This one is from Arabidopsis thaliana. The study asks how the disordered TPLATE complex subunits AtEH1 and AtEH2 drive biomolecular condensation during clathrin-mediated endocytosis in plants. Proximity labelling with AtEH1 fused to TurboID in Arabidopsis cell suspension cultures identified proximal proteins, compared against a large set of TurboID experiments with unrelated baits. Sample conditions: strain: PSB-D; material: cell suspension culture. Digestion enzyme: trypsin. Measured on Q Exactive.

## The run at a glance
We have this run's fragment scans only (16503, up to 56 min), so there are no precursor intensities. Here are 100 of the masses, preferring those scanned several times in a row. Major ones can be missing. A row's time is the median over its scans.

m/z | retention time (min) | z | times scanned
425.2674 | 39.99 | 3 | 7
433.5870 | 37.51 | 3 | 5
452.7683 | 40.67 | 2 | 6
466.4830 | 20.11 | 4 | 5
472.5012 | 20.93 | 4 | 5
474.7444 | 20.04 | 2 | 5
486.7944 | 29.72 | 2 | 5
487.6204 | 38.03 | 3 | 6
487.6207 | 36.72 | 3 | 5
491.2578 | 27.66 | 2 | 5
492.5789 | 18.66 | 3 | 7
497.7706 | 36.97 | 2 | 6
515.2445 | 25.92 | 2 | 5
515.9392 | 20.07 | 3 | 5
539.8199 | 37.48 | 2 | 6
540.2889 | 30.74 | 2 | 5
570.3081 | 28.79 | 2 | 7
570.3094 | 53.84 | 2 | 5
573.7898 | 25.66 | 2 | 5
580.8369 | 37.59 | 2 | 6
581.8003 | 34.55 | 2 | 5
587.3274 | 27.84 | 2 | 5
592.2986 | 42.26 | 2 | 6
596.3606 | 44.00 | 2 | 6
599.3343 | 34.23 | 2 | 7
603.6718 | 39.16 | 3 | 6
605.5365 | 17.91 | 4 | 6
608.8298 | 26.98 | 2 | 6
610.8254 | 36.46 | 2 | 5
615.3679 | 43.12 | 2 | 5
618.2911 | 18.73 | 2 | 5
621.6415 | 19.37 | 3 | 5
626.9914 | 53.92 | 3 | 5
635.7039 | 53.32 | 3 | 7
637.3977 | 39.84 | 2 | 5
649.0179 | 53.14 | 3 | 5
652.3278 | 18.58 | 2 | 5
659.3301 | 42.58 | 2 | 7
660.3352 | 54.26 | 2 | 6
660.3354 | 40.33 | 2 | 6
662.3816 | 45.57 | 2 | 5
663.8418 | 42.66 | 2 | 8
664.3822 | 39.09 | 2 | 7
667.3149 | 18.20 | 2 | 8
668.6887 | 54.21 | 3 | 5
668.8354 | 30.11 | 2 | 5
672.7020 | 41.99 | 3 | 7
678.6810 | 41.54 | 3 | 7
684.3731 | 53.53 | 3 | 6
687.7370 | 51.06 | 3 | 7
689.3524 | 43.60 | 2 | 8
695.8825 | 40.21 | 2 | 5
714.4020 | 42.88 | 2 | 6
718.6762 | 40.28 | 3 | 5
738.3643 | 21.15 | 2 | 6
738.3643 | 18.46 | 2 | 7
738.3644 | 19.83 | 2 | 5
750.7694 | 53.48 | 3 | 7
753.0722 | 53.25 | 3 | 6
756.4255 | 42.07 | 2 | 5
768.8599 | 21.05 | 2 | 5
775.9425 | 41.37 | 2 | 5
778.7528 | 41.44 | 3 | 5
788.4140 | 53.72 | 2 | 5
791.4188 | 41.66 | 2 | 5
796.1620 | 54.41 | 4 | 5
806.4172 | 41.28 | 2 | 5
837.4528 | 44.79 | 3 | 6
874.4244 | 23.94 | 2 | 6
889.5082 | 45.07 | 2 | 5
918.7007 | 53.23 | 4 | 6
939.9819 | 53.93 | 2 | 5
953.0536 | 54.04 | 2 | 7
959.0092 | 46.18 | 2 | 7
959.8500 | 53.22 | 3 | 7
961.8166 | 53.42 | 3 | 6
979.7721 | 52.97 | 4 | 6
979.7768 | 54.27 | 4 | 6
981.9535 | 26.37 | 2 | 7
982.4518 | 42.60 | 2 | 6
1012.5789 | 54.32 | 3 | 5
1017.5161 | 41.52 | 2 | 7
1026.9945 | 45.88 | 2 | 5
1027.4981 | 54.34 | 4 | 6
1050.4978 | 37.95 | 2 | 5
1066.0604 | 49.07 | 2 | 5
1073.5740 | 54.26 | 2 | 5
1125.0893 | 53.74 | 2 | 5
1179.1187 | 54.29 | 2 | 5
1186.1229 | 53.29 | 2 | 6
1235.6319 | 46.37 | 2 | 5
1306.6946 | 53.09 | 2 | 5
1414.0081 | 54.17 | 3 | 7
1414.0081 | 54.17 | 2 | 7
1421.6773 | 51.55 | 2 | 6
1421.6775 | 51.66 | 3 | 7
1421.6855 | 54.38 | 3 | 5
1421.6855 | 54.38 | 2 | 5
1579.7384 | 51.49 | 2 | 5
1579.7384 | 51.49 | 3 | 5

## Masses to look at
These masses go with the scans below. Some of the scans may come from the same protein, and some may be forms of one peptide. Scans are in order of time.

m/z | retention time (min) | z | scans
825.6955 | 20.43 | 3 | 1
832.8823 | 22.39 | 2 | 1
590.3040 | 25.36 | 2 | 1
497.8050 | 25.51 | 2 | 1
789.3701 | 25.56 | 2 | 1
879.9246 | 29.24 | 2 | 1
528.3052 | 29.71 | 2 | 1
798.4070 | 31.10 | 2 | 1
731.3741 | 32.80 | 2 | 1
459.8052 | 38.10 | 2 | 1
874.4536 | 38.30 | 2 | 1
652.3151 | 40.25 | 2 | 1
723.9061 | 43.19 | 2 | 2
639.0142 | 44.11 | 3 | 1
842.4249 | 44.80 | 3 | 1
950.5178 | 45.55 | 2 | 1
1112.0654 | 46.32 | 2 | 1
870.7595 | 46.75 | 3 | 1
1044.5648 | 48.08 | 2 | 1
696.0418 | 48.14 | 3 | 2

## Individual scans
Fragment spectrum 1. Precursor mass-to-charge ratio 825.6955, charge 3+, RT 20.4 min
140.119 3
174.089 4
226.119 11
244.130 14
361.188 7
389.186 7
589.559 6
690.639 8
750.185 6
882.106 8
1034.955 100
Possible sequences:
1. AATYPSGGGSSTGGDDSSSQVDSEKK, 0.60
2. another sequence or form, 0.40
Protein: Protein HASTY 1 (HST1, Q0WP44), if the peptide is right
Matched peaks:
m/z 1034.955: y22++
m/z 244.130: b3
m/z 226.119: b3-H2O
m/z 389.186: b4-H2O

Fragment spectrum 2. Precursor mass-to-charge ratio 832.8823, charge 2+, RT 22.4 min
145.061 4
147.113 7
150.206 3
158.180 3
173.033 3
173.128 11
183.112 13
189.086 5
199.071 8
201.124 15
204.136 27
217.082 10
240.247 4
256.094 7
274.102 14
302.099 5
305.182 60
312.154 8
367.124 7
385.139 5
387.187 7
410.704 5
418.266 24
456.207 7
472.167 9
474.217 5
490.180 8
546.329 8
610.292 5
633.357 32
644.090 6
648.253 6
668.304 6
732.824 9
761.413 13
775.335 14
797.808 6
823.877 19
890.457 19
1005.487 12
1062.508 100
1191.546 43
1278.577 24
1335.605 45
Possible sequences:
1. ISEGSEGDEQSQITGK, 0.99
Protein: Varicose-related protein (VCR, Q9LTT9)
Matched peaks:
m/z 1062.508: y10
m/z 305.182: y3
m/z 1335.605: y13
m/z 1191.546: y11
m/z 633.357: y6
m/z 204.136: y2
m/z 1278.577: y12
m/z 418.266: y4
m/z 890.457: y8
m/z 823.877: precursor-H2O++
m/z 201.124: b2
m/z 274.102: internal SEG
m/z 761.413: y7
m/z 183.112: b2-H2O
m/z 1005.487: y9
m/z 173.128: a2
m/z 217.082: internal SE
m/z 732.824: y14++
m/z 312.154: b3-H2O
m/z 199.071: internal SE-H2O
m/z 546.329: y5
m/z 456.207: b5-H2O
m/z 256.094: internal SEG-H2O
m/z 387.187: b4
m/z 147.113: y1
m/z 668.304: y13++
m/z 189.086: internal SE-CO
m/z 474.217: b5
m/z 302.099: internal EGD
m/z 145.061: internal GS

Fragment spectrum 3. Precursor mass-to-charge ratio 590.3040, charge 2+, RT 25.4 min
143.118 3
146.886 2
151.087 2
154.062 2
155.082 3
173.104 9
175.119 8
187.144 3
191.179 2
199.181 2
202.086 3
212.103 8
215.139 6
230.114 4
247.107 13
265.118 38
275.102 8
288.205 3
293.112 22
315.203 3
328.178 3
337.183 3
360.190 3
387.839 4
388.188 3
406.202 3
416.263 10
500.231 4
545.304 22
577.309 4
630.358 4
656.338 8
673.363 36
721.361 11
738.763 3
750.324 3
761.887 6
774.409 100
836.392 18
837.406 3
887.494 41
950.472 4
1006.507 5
Possible sequences:
1. EYITQEQLR, 0.99
Protein: E3 UFM1-protein ligase 1 homolog (At3g46220, Q9LX73)
Matched peaks:
m/z 774.409: y6
m/z 887.494: y7
m/z 265.118: a2
m/z 673.363: y5
m/z 293.112: b2
m/z 545.304: y4
m/z 416.263: y3
m/z 656.338: y5-NH3
m/z 275.102: b2-H2O
m/z 212.103: internal TQ-H2O
m/z 175.119: y1
m/z 215.139: internal IT
m/z 230.114: internal TQ
m/z 187.144: internal IT-CO
m/z 288.205: y2
m/z 328.178: y5-H2O++
m/z 388.188: b3-H2O
m/z 337.183: y5++
m/z 406.202: b3

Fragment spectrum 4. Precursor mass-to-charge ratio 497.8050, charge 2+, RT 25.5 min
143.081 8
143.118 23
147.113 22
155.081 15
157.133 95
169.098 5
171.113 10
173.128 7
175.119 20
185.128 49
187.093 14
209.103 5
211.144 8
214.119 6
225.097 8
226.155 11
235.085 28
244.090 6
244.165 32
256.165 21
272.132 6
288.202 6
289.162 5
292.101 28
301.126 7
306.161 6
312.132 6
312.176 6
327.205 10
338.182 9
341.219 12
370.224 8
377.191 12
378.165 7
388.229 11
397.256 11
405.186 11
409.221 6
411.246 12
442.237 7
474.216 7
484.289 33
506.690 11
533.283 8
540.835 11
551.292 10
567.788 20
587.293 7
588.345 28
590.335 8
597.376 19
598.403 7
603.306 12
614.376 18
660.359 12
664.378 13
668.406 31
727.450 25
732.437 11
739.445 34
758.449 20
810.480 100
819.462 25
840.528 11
Possible sequences:
1. AIAAAISHLK, 0.99
Protein: E3 UFM1-protein ligase 1 homolog (At3g46220, Q9LX73)
Matched peaks:
m/z 810.480: y8
m/z 157.133: a2
m/z 185.128: b2
m/z 739.445: y7
m/z 484.289: y4
m/z 668.406: y6
m/z 147.113: y1
m/z 256.165: b3
m/z 597.376: y5
m/z 397.256: y3
m/z 327.205: b4
m/z 338.182: internal ISH
m/z 370.224: y7++
m/z 143.081: internal AA
m/z 225.097: internal SH
m/z 409.221: internal AISH
m/z 214.119: internal AAA

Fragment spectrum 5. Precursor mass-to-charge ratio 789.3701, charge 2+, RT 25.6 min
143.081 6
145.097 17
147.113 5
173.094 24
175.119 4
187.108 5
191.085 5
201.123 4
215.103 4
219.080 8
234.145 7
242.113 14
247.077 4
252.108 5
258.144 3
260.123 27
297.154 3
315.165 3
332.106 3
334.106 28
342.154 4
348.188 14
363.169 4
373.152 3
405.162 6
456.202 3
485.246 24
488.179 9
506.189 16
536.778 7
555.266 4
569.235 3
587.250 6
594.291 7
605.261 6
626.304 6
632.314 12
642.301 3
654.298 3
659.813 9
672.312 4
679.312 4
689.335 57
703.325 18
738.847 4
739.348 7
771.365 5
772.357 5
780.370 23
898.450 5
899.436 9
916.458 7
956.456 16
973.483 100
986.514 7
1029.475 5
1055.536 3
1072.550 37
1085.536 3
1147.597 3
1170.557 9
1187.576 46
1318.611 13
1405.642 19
Possible sequences:
1. TASMDVGQVGFHNSK, 0.99
Protein: hypothetical protein (AT9943_LOCUS18895, A0A7G2F741)
Matched peaks:
m/z 973.483: y9
m/z 689.335: y6
m/z 1187.576: y11
m/z 1072.550: y10
m/z 334.106: internal SMD
m/z 260.123: b3
m/z 173.094: b2
m/z 485.246: y4
m/z 780.370: precursor-H2O++
m/z 1405.642: y13
m/z 703.325: y13++
m/z 145.097: a2
m/z 956.456: y9-NH3
m/z 506.189: b5
m/z 242.113: b3-H2O
m/z 348.188: y3
m/z 1318.611: y12
m/z 632.314: y5
m/z 488.179: b5-H2O
m/z 899.436: y8-NH3
m/z 1170.557: y11-NH3
m/z 659.813: y12++
m/z 219.080: internal SM
m/z 916.458: y8
m/z 594.291: y11++
m/z 536.778: y10++
m/z 234.145: y2
m/z 587.250: b6-H2O
m/z 605.261: b6
m/z 191.085: internal SM-CO
m/z 147.113: y1
m/z 187.108: internal DV-CO
m/z 252.108: internal HN
m/z 898.450: y8-H2O
m/z 672.312: y6-NH3
m/z 215.103: internal DV
m/z 342.154: internal GFH
m/z 738.847: y14++
m/z 373.152: b4-H2O

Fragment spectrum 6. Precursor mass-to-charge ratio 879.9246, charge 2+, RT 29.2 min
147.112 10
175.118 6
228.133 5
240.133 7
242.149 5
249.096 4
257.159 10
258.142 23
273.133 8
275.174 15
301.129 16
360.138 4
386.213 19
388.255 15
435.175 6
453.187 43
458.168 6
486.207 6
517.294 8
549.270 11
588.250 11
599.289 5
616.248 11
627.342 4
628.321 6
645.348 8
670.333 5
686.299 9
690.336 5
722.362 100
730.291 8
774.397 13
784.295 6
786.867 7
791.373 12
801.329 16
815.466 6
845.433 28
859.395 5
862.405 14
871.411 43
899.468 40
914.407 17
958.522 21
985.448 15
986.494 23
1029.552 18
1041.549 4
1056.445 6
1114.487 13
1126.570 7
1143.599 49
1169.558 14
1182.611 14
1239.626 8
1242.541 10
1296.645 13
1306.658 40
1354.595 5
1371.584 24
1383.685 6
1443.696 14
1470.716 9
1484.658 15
Possible sequences:
1. WEHYNALAEQEIQK, 0.99
Protein: RNA-binding NOB1-like protein (NOB1, Q9FLL1)
Matched peaks:
m/z 722.362: y12++
m/z 1143.599: y10
m/z 453.187: b3
m/z 871.411: precursor-NH3++
m/z 1306.658: y11
m/z 845.433: y7
m/z 1371.584: b11
m/z 258.142: y2-NH3
m/z 958.522: y8
m/z 1029.552: y9
m/z 914.407: b7
m/z 801.329: b6
m/z 301.129: internal HY
m/z 985.448: b8
m/z 1484.658: b12
m/z 388.255: y3
m/z 275.174: y2
m/z 1443.696: y12
m/z 1114.487: b9
m/z 774.397: y6
m/z 588.250: a4
m/z 616.248: b4
m/z 1242.541: b10
m/z 257.159: y2-H2O
m/z 147.112: y1
m/z 686.299: b11++
m/z 273.133: internal HY-CO
m/z 517.294: y4
m/z 730.291: b5
m/z 645.348: y5
m/z 1126.570: y10-NH3
m/z 628.321: y5-NH3
m/z 435.175: b3-H2O
m/z 486.207: internal HYNA
m/z 784.295: b6-NH3
m/z 242.149: internal IQ
m/z 627.342: y5-H2O

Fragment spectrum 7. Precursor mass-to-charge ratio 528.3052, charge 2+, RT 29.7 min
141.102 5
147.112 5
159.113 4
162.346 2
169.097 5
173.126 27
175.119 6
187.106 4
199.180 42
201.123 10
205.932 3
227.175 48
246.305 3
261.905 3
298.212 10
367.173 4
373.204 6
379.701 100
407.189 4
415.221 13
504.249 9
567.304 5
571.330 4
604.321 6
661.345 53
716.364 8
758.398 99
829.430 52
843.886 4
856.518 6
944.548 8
Possible sequences:
1. LLAPGGMQIR, 0.99
Protein: RNA-binding NOB1-like protein (NOB1, Q9FLL1)
Matched peaks:
m/z 379.701: y7++
m/z 758.398: y7
m/z 661.345: y6
m/z 829.430: y8
m/z 227.175: b2
m/z 199.180: a2
m/z 415.221: y8++
m/z 298.212: b3
m/z 604.321: y5
m/z 175.119: y1
m/z 169.097: internal AP
m/z 141.102: internal AP-CO

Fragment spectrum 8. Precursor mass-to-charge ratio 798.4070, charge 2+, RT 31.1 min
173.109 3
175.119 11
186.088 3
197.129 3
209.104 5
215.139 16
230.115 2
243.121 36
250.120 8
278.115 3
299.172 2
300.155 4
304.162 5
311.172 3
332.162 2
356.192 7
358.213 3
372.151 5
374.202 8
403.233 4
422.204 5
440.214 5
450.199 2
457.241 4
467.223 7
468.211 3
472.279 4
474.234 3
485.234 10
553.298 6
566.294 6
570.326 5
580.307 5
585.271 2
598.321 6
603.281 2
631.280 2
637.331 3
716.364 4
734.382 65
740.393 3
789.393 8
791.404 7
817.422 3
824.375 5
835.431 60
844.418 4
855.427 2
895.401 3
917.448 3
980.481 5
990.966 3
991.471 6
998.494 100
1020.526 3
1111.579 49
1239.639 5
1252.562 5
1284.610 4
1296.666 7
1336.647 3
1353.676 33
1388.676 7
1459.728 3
Possible sequences:
1. LEGGQLYTPAYVER, 0.99
Protein: E3 UFM1-protein ligase 1 homolog (At3g46220, Q9LX73)
Matched peaks:
m/z 998.494: y8
m/z 734.382: y6
m/z 835.431: y7
m/z 1111.579: y9
m/z 1353.676: y12
m/z 215.139: a2
m/z 175.119: y1
m/z 485.234: b5
m/z 356.192: internal GGQL
m/z 467.223: b5-H2O
m/z 1296.666: y11
m/z 566.294: y4
m/z 598.321: b6
m/z 372.151: internal EGGQ
m/z 1239.639: y10
m/z 980.481: y8-H2O
m/z 304.162: y2
m/z 580.307: b6-H2O
m/z 570.326: a6
m/z 457.241: a5
m/z 403.233: y3
m/z 300.155: b3
m/z 844.418: b8-H2O
m/z 186.088: internal GQ
m/z 817.422: y7-H2O
m/z 637.331: y5
m/z 468.211: b5-NH3
m/z 1336.647: y12-NH3
m/z 299.172: internal GQL
m/z 332.162: internal PAY

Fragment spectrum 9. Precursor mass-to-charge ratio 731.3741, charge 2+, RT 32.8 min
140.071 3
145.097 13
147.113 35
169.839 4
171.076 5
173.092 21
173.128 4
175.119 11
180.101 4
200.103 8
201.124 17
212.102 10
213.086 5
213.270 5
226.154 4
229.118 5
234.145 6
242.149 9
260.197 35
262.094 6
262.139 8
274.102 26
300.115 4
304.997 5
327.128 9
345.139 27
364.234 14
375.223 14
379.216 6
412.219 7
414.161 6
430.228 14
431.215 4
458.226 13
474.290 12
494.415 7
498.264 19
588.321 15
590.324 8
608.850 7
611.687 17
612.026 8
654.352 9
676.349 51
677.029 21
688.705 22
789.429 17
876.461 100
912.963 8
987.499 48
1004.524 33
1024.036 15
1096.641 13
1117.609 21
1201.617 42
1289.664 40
Possible sequences:
1. ATGDLQSLSDVDLK, 0.99
Protein: RNA-binding NOB1-like protein (NOB1, Q9FLL1)
Matched peaks:
m/z 876.461: y8
m/z 676.349: y6
m/z 987.499: y9-NH3
m/z 1289.664: y12
m/z 260.197: y2
m/z 147.113: y1
m/z 1004.524: y9
m/z 345.139: b4
m/z 274.102: internal TGD
m/z 1117.609: y10
m/z 173.092: b2
m/z 201.124: internal SL
m/z 789.429: y7
m/z 430.228: y8-NH3++
m/z 375.223: y3
m/z 458.226: b5
m/z 145.097: a2
m/z 474.290: y4
m/z 212.102: b3-H2O
m/z 327.128: b4-H2O
m/z 242.149: internal LQ
m/z 229.118: internal DL
m/z 173.128: internal SL-CO

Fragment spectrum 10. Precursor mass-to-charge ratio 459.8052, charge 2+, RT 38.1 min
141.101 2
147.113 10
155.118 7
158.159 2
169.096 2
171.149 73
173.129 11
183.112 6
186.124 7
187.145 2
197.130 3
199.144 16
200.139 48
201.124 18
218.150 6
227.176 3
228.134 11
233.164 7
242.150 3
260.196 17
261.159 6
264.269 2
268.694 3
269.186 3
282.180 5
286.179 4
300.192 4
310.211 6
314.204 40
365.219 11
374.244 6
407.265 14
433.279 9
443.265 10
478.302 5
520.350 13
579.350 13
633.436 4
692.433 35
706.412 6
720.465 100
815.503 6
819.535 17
Possible sequences:
1. VVSLLFIK, 0.99
Protein: E3 UFM1-protein ligase 1 homolog (At3g46220, Q9LX73)
Matched peaks:
m/z 720.465: y6
m/z 171.149: a2
m/z 201.124: internal SL
m/z 260.196: y2
m/z 819.535: y7
m/z 199.144: b2
m/z 407.265: y3
m/z 520.350: y4
m/z 173.129: internal SL-CO
m/z 147.113: y1
m/z 233.164: internal LF-CO
m/z 183.112: internal SL-H2O
m/z 261.159: internal LF
m/z 374.244: internal LLF
m/z 282.180: internal VSL-H2O
m/z 633.436: y5
m/z 300.192: internal VSL
m/z 286.179: b3
m/z 227.176: internal LL

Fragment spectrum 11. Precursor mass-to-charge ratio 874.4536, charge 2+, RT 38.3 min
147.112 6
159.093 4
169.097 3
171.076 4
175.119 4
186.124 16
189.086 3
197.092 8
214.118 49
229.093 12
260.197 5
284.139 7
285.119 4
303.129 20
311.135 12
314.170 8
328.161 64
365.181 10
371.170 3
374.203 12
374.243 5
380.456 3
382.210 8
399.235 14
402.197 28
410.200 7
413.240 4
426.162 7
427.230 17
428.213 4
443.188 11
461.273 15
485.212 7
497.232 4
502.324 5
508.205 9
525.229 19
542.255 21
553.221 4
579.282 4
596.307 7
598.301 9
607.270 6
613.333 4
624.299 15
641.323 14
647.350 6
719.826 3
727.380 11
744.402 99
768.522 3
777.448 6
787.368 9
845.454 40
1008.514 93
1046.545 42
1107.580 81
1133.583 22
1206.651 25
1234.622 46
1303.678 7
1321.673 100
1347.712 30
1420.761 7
Possible sequences:
1. VNNVDVVYTPWSNLK, 0.99
Protein: hypothetical protein (AT9943_LOCUS18895, A0A7G2F741)
Matched peaks:
m/z 1321.673: y11
m/z 744.402: y6
m/z 1008.514: y8
m/z 1107.580: y9
m/z 328.161: b3
m/z 214.118: b2
m/z 845.454: y7
m/z 1206.651: y10
m/z 542.255: b5
m/z 525.229: b5-NH3
m/z 427.230: b4
m/z 186.124: a2
m/z 461.273: y4
m/z 624.299: b6-NH3
m/z 399.235: a4
m/z 641.323: b6
m/z 229.093: internal NN
m/z 311.135: b3-NH3
m/z 727.380: y6-NH3
m/z 443.188: internal NNVD
m/z 598.301: internal PWSNL
m/z 314.170: internal VDV
m/z 197.092: b2-NH3
m/z 410.200: b4-NH3
m/z 1303.678: y11-H2O
m/z 284.139: internal PW
m/z 485.212: internal PWSN
m/z 647.350: y5
m/z 147.112: y1
m/z 260.197: y2
m/z 374.243: y3
m/z 613.333: a6
m/z 428.213: internal NVDV
m/z 159.093: immonium W
m/z 413.240: internal VDVV
m/z 371.170: internal PWS
Probably co-isolated: STNVITSPGDFQLELK (2+, m/z 874.96): b2 189.086, b3 303.129, b4 402.197, y4 502.324, y6 777.448, y9 1046.545, y10 1133.583, y11 1234.622, y12 1347.712

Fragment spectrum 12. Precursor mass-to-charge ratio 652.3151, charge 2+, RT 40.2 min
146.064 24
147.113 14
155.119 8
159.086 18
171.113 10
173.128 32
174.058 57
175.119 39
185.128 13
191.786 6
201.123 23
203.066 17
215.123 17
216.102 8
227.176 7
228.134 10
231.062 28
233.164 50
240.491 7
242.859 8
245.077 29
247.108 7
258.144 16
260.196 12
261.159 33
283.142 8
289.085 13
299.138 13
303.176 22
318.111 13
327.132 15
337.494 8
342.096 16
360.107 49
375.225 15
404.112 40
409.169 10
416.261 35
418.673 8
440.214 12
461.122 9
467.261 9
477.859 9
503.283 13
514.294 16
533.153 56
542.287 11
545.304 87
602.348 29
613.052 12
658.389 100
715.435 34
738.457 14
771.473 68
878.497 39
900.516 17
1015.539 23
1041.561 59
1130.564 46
Possible sequences:
1. [Acetyl]-MDDELLELQR, 0.99
Protein: E3 UFM1-protein ligase 1 homolog (At3g46220, Q9LX73)
Matched peaks:
m/z 658.389: y5
m/z 545.304: y4
m/z 771.473: y6
m/z 174.058: b1
m/z 533.153: b4
m/z 1130.564: y9
m/z 404.112: b3
m/z 175.119: y1
m/z 416.261: y3
m/z 245.077: internal DE
m/z 231.062: internal DD
m/z 146.064: a1
m/z 1015.539: y8
m/z 303.176: y2
m/z 203.066: internal DD-CO
m/z 900.516: y7
m/z 289.085: b2
m/z 227.176: internal LL
Probably co-isolated: IFYYLVQDLK (2+, m/z 651.36): y1 147.113, y2 260.196, b2 261.159, y3 375.225, y4 503.283, y5 602.348, y6 715.435, y7 878.497, y8 1041.561

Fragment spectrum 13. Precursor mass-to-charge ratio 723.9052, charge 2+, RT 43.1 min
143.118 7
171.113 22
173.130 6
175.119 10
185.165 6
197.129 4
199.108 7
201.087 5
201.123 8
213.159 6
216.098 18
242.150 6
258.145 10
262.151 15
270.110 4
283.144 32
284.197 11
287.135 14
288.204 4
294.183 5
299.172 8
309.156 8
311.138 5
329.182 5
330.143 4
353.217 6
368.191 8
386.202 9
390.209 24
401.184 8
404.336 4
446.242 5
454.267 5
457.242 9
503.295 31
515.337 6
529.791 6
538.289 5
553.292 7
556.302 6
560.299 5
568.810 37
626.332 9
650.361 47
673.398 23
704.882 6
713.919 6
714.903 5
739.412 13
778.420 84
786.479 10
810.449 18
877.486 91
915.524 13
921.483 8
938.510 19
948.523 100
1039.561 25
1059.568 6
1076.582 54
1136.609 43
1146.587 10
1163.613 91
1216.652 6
Possible sequences:
1. LGISQAVQFLQSR, 0.99
Protein: E3 UFM1-protein ligase 1 homolog (At3g46220, Q9LX73)
Matched peaks:
m/z 948.523: y8
m/z 877.486: y7
m/z 1163.613: y10
m/z 778.420: y6
m/z 1076.582: y9
m/z 650.361: y5
m/z 503.295: y4
m/z 390.209: y3
m/z 171.113: b2
m/z 216.098: internal SQ
m/z 262.151: y2
m/z 287.135: internal SQA
m/z 284.197: b3
m/z 258.145: internal GIS
m/z 175.119: y1
m/z 1146.587: y10-NH3
m/z 386.202: internal GISQ
m/z 299.172: internal QAV
m/z 201.123: internal IS
m/z 143.118: a2
m/z 553.292: b6-NH3
m/z 529.791: y9-H2O++
m/z 353.217: b4-H2O
m/z 242.150: internal LQ
m/z 173.130: internal IS-CO
m/z 329.182: internal ISQ
m/z 714.903: precursor-H2O++
m/z 446.242: internal AVQF

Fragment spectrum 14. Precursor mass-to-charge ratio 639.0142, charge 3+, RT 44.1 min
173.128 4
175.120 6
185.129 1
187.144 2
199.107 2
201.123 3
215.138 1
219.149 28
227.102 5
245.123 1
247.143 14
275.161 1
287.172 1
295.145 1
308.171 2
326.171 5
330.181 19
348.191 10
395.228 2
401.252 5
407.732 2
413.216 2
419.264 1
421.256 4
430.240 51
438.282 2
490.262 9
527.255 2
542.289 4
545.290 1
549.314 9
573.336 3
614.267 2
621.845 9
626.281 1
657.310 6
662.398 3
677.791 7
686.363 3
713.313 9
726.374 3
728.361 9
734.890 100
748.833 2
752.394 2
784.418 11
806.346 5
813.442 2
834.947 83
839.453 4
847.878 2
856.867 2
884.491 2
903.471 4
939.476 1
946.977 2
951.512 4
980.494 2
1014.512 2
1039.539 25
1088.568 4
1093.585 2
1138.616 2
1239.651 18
Possible sequences:
1. FVTVPEVLSEIRDPASR, 0.99
Protein: RNA-binding NOB1-like protein (NOB1, Q9FLL1)
Matched peaks:
m/z 734.890: y13++
m/z 834.947: y15++
m/z 430.240: y4
m/z 219.149: a2
m/z 330.181: b3-H2O
m/z 247.143: b2
m/z 784.418: y14++
m/z 348.191: b3
m/z 621.845: y11++
m/z 175.120: y1
m/z 326.171: internal VPE
m/z 227.102: internal PE
m/z 173.128: internal VT-CO
m/z 726.374: y13-NH3++
m/z 686.363: y12++
m/z 201.123: internal VT
m/z 199.107: internal PE-CO
m/z 413.216: y4-NH3
m/z 407.732: y7++
m/z 527.255: y5-H2O
m/z 245.123: y2-NH3

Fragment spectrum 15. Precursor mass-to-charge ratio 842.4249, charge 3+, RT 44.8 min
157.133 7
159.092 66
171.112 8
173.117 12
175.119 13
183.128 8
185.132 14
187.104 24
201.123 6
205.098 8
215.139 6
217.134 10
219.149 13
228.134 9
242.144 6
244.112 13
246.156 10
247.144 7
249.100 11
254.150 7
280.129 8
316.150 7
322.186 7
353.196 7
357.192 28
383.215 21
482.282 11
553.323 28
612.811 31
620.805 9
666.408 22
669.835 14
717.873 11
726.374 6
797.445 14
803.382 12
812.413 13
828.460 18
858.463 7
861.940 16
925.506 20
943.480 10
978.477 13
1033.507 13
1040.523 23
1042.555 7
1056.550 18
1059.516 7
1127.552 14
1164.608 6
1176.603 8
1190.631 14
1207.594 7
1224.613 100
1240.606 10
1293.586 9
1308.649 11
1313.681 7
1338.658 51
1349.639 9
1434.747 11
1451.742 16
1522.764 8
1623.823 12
Possible sequences:
1. LGWMTDVVTAINPSDQMIAVHAR, 0.99
Protein: Varicose-related protein (VCR, Q9LTT9)
Matched peaks:
m/z 1224.613: y11
m/z 159.092: immonium W
m/z 1338.658: y12
m/z 612.811: y11++
m/z 357.192: b3
m/z 553.323: y5
m/z 1040.523: y9
m/z 666.408: y6
m/z 383.215: y3
m/z 925.506: y8
m/z 1451.742: y13
m/z 669.835: y12++
m/z 797.445: y7
m/z 1127.552: y10
m/z 812.413: y15++
m/z 175.119: y1
m/z 803.382: b7
m/z 1623.823: y15
m/z 482.282: y4
m/z 246.156: y2
m/z 228.134: internal IN
m/z 1522.764: y14
m/z 171.112: b2
m/z 316.150: internal TDV
m/z 1207.594: y11-NH3
m/z 201.123: internal VT
m/z 726.374: y13++

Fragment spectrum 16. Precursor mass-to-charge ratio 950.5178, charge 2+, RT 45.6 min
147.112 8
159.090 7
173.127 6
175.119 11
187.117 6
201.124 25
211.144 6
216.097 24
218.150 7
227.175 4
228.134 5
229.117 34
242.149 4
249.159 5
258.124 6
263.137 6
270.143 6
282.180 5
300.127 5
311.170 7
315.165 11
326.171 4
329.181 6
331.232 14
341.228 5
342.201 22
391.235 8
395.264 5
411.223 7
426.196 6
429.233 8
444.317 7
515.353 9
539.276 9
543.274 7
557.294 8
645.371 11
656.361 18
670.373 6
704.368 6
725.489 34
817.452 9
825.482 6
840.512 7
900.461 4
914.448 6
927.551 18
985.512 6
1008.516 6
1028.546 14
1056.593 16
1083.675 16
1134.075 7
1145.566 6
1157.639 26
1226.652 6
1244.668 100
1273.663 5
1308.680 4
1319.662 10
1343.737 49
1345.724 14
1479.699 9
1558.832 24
Possible sequences:
1. DLISQVSTESDPIALLAK, 0.99
Protein: E3 UFM1-protein ligase 1 homolog (At3g46220, Q9LX73)
Matched peaks:
m/z 1244.668: y12
m/z 1343.737: y13
m/z 229.117: b2
m/z 725.489: y7
m/z 1157.639: y11
m/z 201.124: a2
m/z 216.097: internal SQ
m/z 1558.832: y15
m/z 342.201: b3
m/z 927.551: y9
m/z 656.361: b6
m/z 1056.593: y10
m/z 331.232: y3
m/z 315.165: internal SQV
m/z 515.353: y5
m/z 539.276: b5-H2O
m/z 147.112: y1
m/z 557.294: b5
m/z 429.233: b4
m/z 840.512: y8
m/z 411.223: b4-H2O
m/z 311.170: internal ISQ-H2O
m/z 218.150: y2
m/z 444.317: y4
m/z 1226.652: y12-H2O
m/z 329.181: internal ISQ
m/z 211.144: internal PI
m/z 395.264: internal PIAL
m/z 228.134: internal QV
m/z 282.180: internal PIA
m/z 227.175: internal LI
m/z 326.171: internal DPI

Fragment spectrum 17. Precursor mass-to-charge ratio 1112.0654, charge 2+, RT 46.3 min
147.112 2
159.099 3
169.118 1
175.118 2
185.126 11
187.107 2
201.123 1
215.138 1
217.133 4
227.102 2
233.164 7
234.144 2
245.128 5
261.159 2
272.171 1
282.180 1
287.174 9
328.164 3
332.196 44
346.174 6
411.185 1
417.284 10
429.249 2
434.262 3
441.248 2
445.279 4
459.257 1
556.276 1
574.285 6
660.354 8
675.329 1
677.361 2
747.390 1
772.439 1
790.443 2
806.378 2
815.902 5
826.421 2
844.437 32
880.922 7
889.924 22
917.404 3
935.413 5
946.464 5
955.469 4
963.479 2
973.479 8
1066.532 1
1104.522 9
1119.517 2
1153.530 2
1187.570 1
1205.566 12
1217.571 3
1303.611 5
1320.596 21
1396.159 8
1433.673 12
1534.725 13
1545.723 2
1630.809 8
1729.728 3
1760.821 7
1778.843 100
Possible sequences:
1. LAFIPFTIDTMEPSPESLSK, 0.99
Protein: RNA-binding NOB1-like protein (NOB1, Q9FLL1)
Matched peaks:
m/z 1778.843: y16
m/z 332.196: b3
m/z 844.437: y8
m/z 889.924: y16++
m/z 1320.596: y12
m/z 1534.725: y14
m/z 1205.566: y11
m/z 1433.673: y13
m/z 185.126: b2
m/z 417.284: a4
m/z 1104.522: y10
m/z 973.479: y9
m/z 660.354: y6
m/z 1760.821: y16-H2O
m/z 880.922: y16-H2O++
m/z 233.164: internal FI-CO
m/z 574.285: internal PFTID
m/z 346.174: internal PFT
m/z 946.464: y17++
m/z 245.128: internal PF
m/z 445.279: b4
m/z 217.133: internal PF-CO
m/z 955.469: y9-H2O
m/z 328.164: internal PFT-H2O
m/z 434.262: y4
m/z 234.144: y2
m/z 261.159: internal FI
m/z 826.421: y8-H2O
m/z 790.443: b7
m/z 227.102: internal EP
m/z 147.112: y1
m/z 429.249: internal AFIP
m/z 459.257: internal IPFT
m/z 747.390: y7
m/z 675.329: internal PFTIDT
m/z 201.123: internal SL
m/z 772.439: b7-H2O
m/z 215.138: internal TI
m/z 411.185: internal EPSP

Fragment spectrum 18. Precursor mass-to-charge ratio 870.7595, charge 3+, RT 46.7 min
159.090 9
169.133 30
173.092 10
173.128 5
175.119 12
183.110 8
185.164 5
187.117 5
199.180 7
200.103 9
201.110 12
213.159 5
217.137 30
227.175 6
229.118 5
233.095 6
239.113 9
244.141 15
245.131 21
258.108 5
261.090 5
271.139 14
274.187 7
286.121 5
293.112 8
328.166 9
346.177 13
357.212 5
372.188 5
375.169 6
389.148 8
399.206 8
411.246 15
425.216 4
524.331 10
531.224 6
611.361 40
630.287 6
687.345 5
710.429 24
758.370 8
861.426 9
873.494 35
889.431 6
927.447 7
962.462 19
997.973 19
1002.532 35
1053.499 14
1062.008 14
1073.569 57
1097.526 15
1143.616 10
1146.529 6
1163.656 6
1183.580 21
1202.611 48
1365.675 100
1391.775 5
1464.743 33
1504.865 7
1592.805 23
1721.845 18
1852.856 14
Possible sequences:
1. LMTAAQAAMEQVYEAEYVSLHVR, 0.99
Protein: N-terminal acetyltransferase A complex catalytic subunit NAA10 (NAA10, Q9FKI4)
Matched peaks:
m/z 1365.675: y11
m/z 1073.569: y9
m/z 1202.611: y10
m/z 611.361: y5
m/z 873.494: y7
m/z 1002.532: y8
m/z 1464.743: y12
m/z 217.137: a2
m/z 710.429: y6
m/z 1592.805: y13
m/z 245.131: b2
m/z 1183.580: y21++
m/z 997.973: y17++
m/z 962.462: y16++
m/z 1721.845: y14
m/z 1097.526: y19++
m/z 411.246: y3
m/z 1053.499: y18-NH3++
m/z 271.139: internal AAQ
m/z 1062.008: y18++
m/z 346.177: b3
m/z 175.119: y1
m/z 173.092: internal TA
m/z 524.331: y4
m/z 861.426: y14++
m/z 328.166: b3-H2O
m/z 200.103: internal AQ
m/z 399.206: b4-H2O
m/z 389.148: internal MEQ
m/z 293.112: internal YE
m/z 274.187: y2
m/z 233.095: internal MT
m/z 1146.529: b11
m/z 375.169: internal MTAA
m/z 889.431: b9
m/z 258.108: internal EQ
m/z 261.090: internal ME
m/z 687.345: b7
m/z 372.188: internal TAAQ

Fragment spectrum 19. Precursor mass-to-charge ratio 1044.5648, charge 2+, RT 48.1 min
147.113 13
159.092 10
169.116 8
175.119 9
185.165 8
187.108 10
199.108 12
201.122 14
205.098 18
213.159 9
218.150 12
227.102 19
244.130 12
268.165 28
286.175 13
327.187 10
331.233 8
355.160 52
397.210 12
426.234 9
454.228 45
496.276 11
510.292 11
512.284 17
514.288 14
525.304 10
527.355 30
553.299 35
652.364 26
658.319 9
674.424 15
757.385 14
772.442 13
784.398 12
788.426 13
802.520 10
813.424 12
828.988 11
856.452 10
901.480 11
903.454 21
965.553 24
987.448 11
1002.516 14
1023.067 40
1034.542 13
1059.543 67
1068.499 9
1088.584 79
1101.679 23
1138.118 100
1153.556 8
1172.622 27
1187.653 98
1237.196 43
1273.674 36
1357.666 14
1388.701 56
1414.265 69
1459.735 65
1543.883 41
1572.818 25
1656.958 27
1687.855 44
Possible sequences:
1. VSVIDLADTIGVDLYHVEK picked at isotope +2, 0.99
Protein: E3 UFM1-protein ligase 1 homolog (At3g46220, Q9LX73)
Matched peaks:
m/z 1059.543: y9
m/z 1459.735: y13
m/z 1388.701: y12
m/z 1687.855: y15
m/z 1273.674: y11
m/z 268.165: b3-H2O
m/z 1172.622: y10
m/z 1572.818: y14
m/z 903.454: y7
m/z 512.284: y4
m/z 514.288: b5
m/z 1002.516: y8
m/z 286.175: b3
m/z 147.113: y1
m/z 788.426: y6
m/z 1034.542: precursor-H2O++
m/z 813.424: b8
m/z 496.276: b5-H2O
m/z 856.452: b16++
m/z 187.108: b2
m/z 658.319: y5-NH3

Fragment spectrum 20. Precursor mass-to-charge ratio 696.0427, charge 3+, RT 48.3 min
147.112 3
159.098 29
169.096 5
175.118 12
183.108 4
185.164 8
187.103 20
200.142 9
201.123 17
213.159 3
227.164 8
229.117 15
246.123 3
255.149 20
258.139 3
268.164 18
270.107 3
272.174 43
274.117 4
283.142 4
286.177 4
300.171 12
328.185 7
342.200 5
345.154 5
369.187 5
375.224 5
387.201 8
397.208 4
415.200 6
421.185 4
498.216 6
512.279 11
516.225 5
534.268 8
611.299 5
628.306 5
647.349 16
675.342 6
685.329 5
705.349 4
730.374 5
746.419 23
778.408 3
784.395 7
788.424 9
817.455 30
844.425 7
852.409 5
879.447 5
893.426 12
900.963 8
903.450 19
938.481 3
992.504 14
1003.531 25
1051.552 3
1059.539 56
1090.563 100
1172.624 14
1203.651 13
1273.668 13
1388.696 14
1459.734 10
Possible sequences:
1. VSVIDLADTIGVDLYHVEK, 0.99
Protein: E3 UFM1-protein ligase 1 homolog (At3g46220, Q9LX73)
Matched peaks:
m/z 1059.539: y9
m/z 903.450: y7
m/z 268.164: b3-H2O
m/z 1388.696: y12
m/z 1172.624: y10
m/z 1273.668: y11
m/z 512.279: y4
m/z 1459.734: y13
m/z 788.424: y6
m/z 900.963: y16++
m/z 844.425: y15++
m/z 328.185: internal VID
m/z 675.342: y5
m/z 730.374: y13++
m/z 342.200: internal IDL
m/z 375.224: y3
m/z 169.096: b2-H2O
m/z 286.177: b3
m/z 147.112: y1

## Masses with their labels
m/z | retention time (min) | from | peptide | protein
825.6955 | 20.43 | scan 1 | AATYPSGGGSSTGGDDSSSQVDSEKK (uncertain) | HST1, if the peptide is right
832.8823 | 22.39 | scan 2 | ISEGSEGDEQSQITGK | VCR
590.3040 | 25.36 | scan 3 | EYITQEQLR | At3g46220
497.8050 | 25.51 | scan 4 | AIAAAISHLK | At3g46220
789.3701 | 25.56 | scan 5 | TASMDVGQVGFHNSK | hypothetical protein (A0A7G2F741)
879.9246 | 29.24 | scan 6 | WEHYNALAEQEIQK | NOB1
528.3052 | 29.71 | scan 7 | LLAPGGMQIR | NOB1
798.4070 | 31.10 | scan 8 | LEGGQLYTPAYVER | At3g46220
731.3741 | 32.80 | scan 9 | ATGDLQSLSDVDLK | NOB1
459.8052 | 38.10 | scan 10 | VVSLLFIK | At3g46220
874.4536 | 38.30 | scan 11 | VNNVDVVYTPWSNLK | hypothetical protein (A0A7G2F741)
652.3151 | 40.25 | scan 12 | [Acetyl]-MDDELLELQR | At3g46220
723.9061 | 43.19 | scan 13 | LGISQAVQFLQSR | At3g46220
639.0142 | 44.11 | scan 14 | FVTVPEVLSEIRDPASR | NOB1
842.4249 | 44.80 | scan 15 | LGWMTDVVTAINPSDQMIAVHAR | VCR
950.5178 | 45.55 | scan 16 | DLISQVSTESDPIALLAK | At3g46220
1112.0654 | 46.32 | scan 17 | LAFIPFTIDTMEPSPESLSK | NOB1
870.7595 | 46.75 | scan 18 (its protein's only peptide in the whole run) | LMTAAQAAMEQVYEAEYVSLHVR | NAA10 (rests on one peptide)
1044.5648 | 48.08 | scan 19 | VSVIDLADTIGVDLYHVEK picked at isotope +2 | At3g46220
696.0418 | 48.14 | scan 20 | VSVIDLADTIGVDLYHVEK | At3g46220

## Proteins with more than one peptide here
- Scans 2 and 15: 2 peptides of Varicose-related protein (VCR, Q9LTT9). These scans cover residues 251-266 and 1279-1301 of its 1340 residues.
- Scans 3, 4, 8, 10, 12, 13, 16, 19 and 20: 8 peptides of E3 UFM1-protein ligase 1 homolog (At3g46220, Q9LX73). These scans cover residues 1-10, 54-62, 75-93, 167-180, 279-291, 691-716 and 728-737 of its 804 residues.
- Scans 5 and 11: 2 peptides of hypothetical protein (AT9943_LOCUS18895, A0A7G2F741). These scans cover residues 853-867 and 869-883 of its 984 residues.
- Scans 6, 7, 9, 14 and 17: 5 peptides of RNA-binding NOB1-like protein (NOB1, Q9FLL1). These scans cover residues 68-84, 87-106, 113-126, 290-303 and 444-453 of its 602 residues.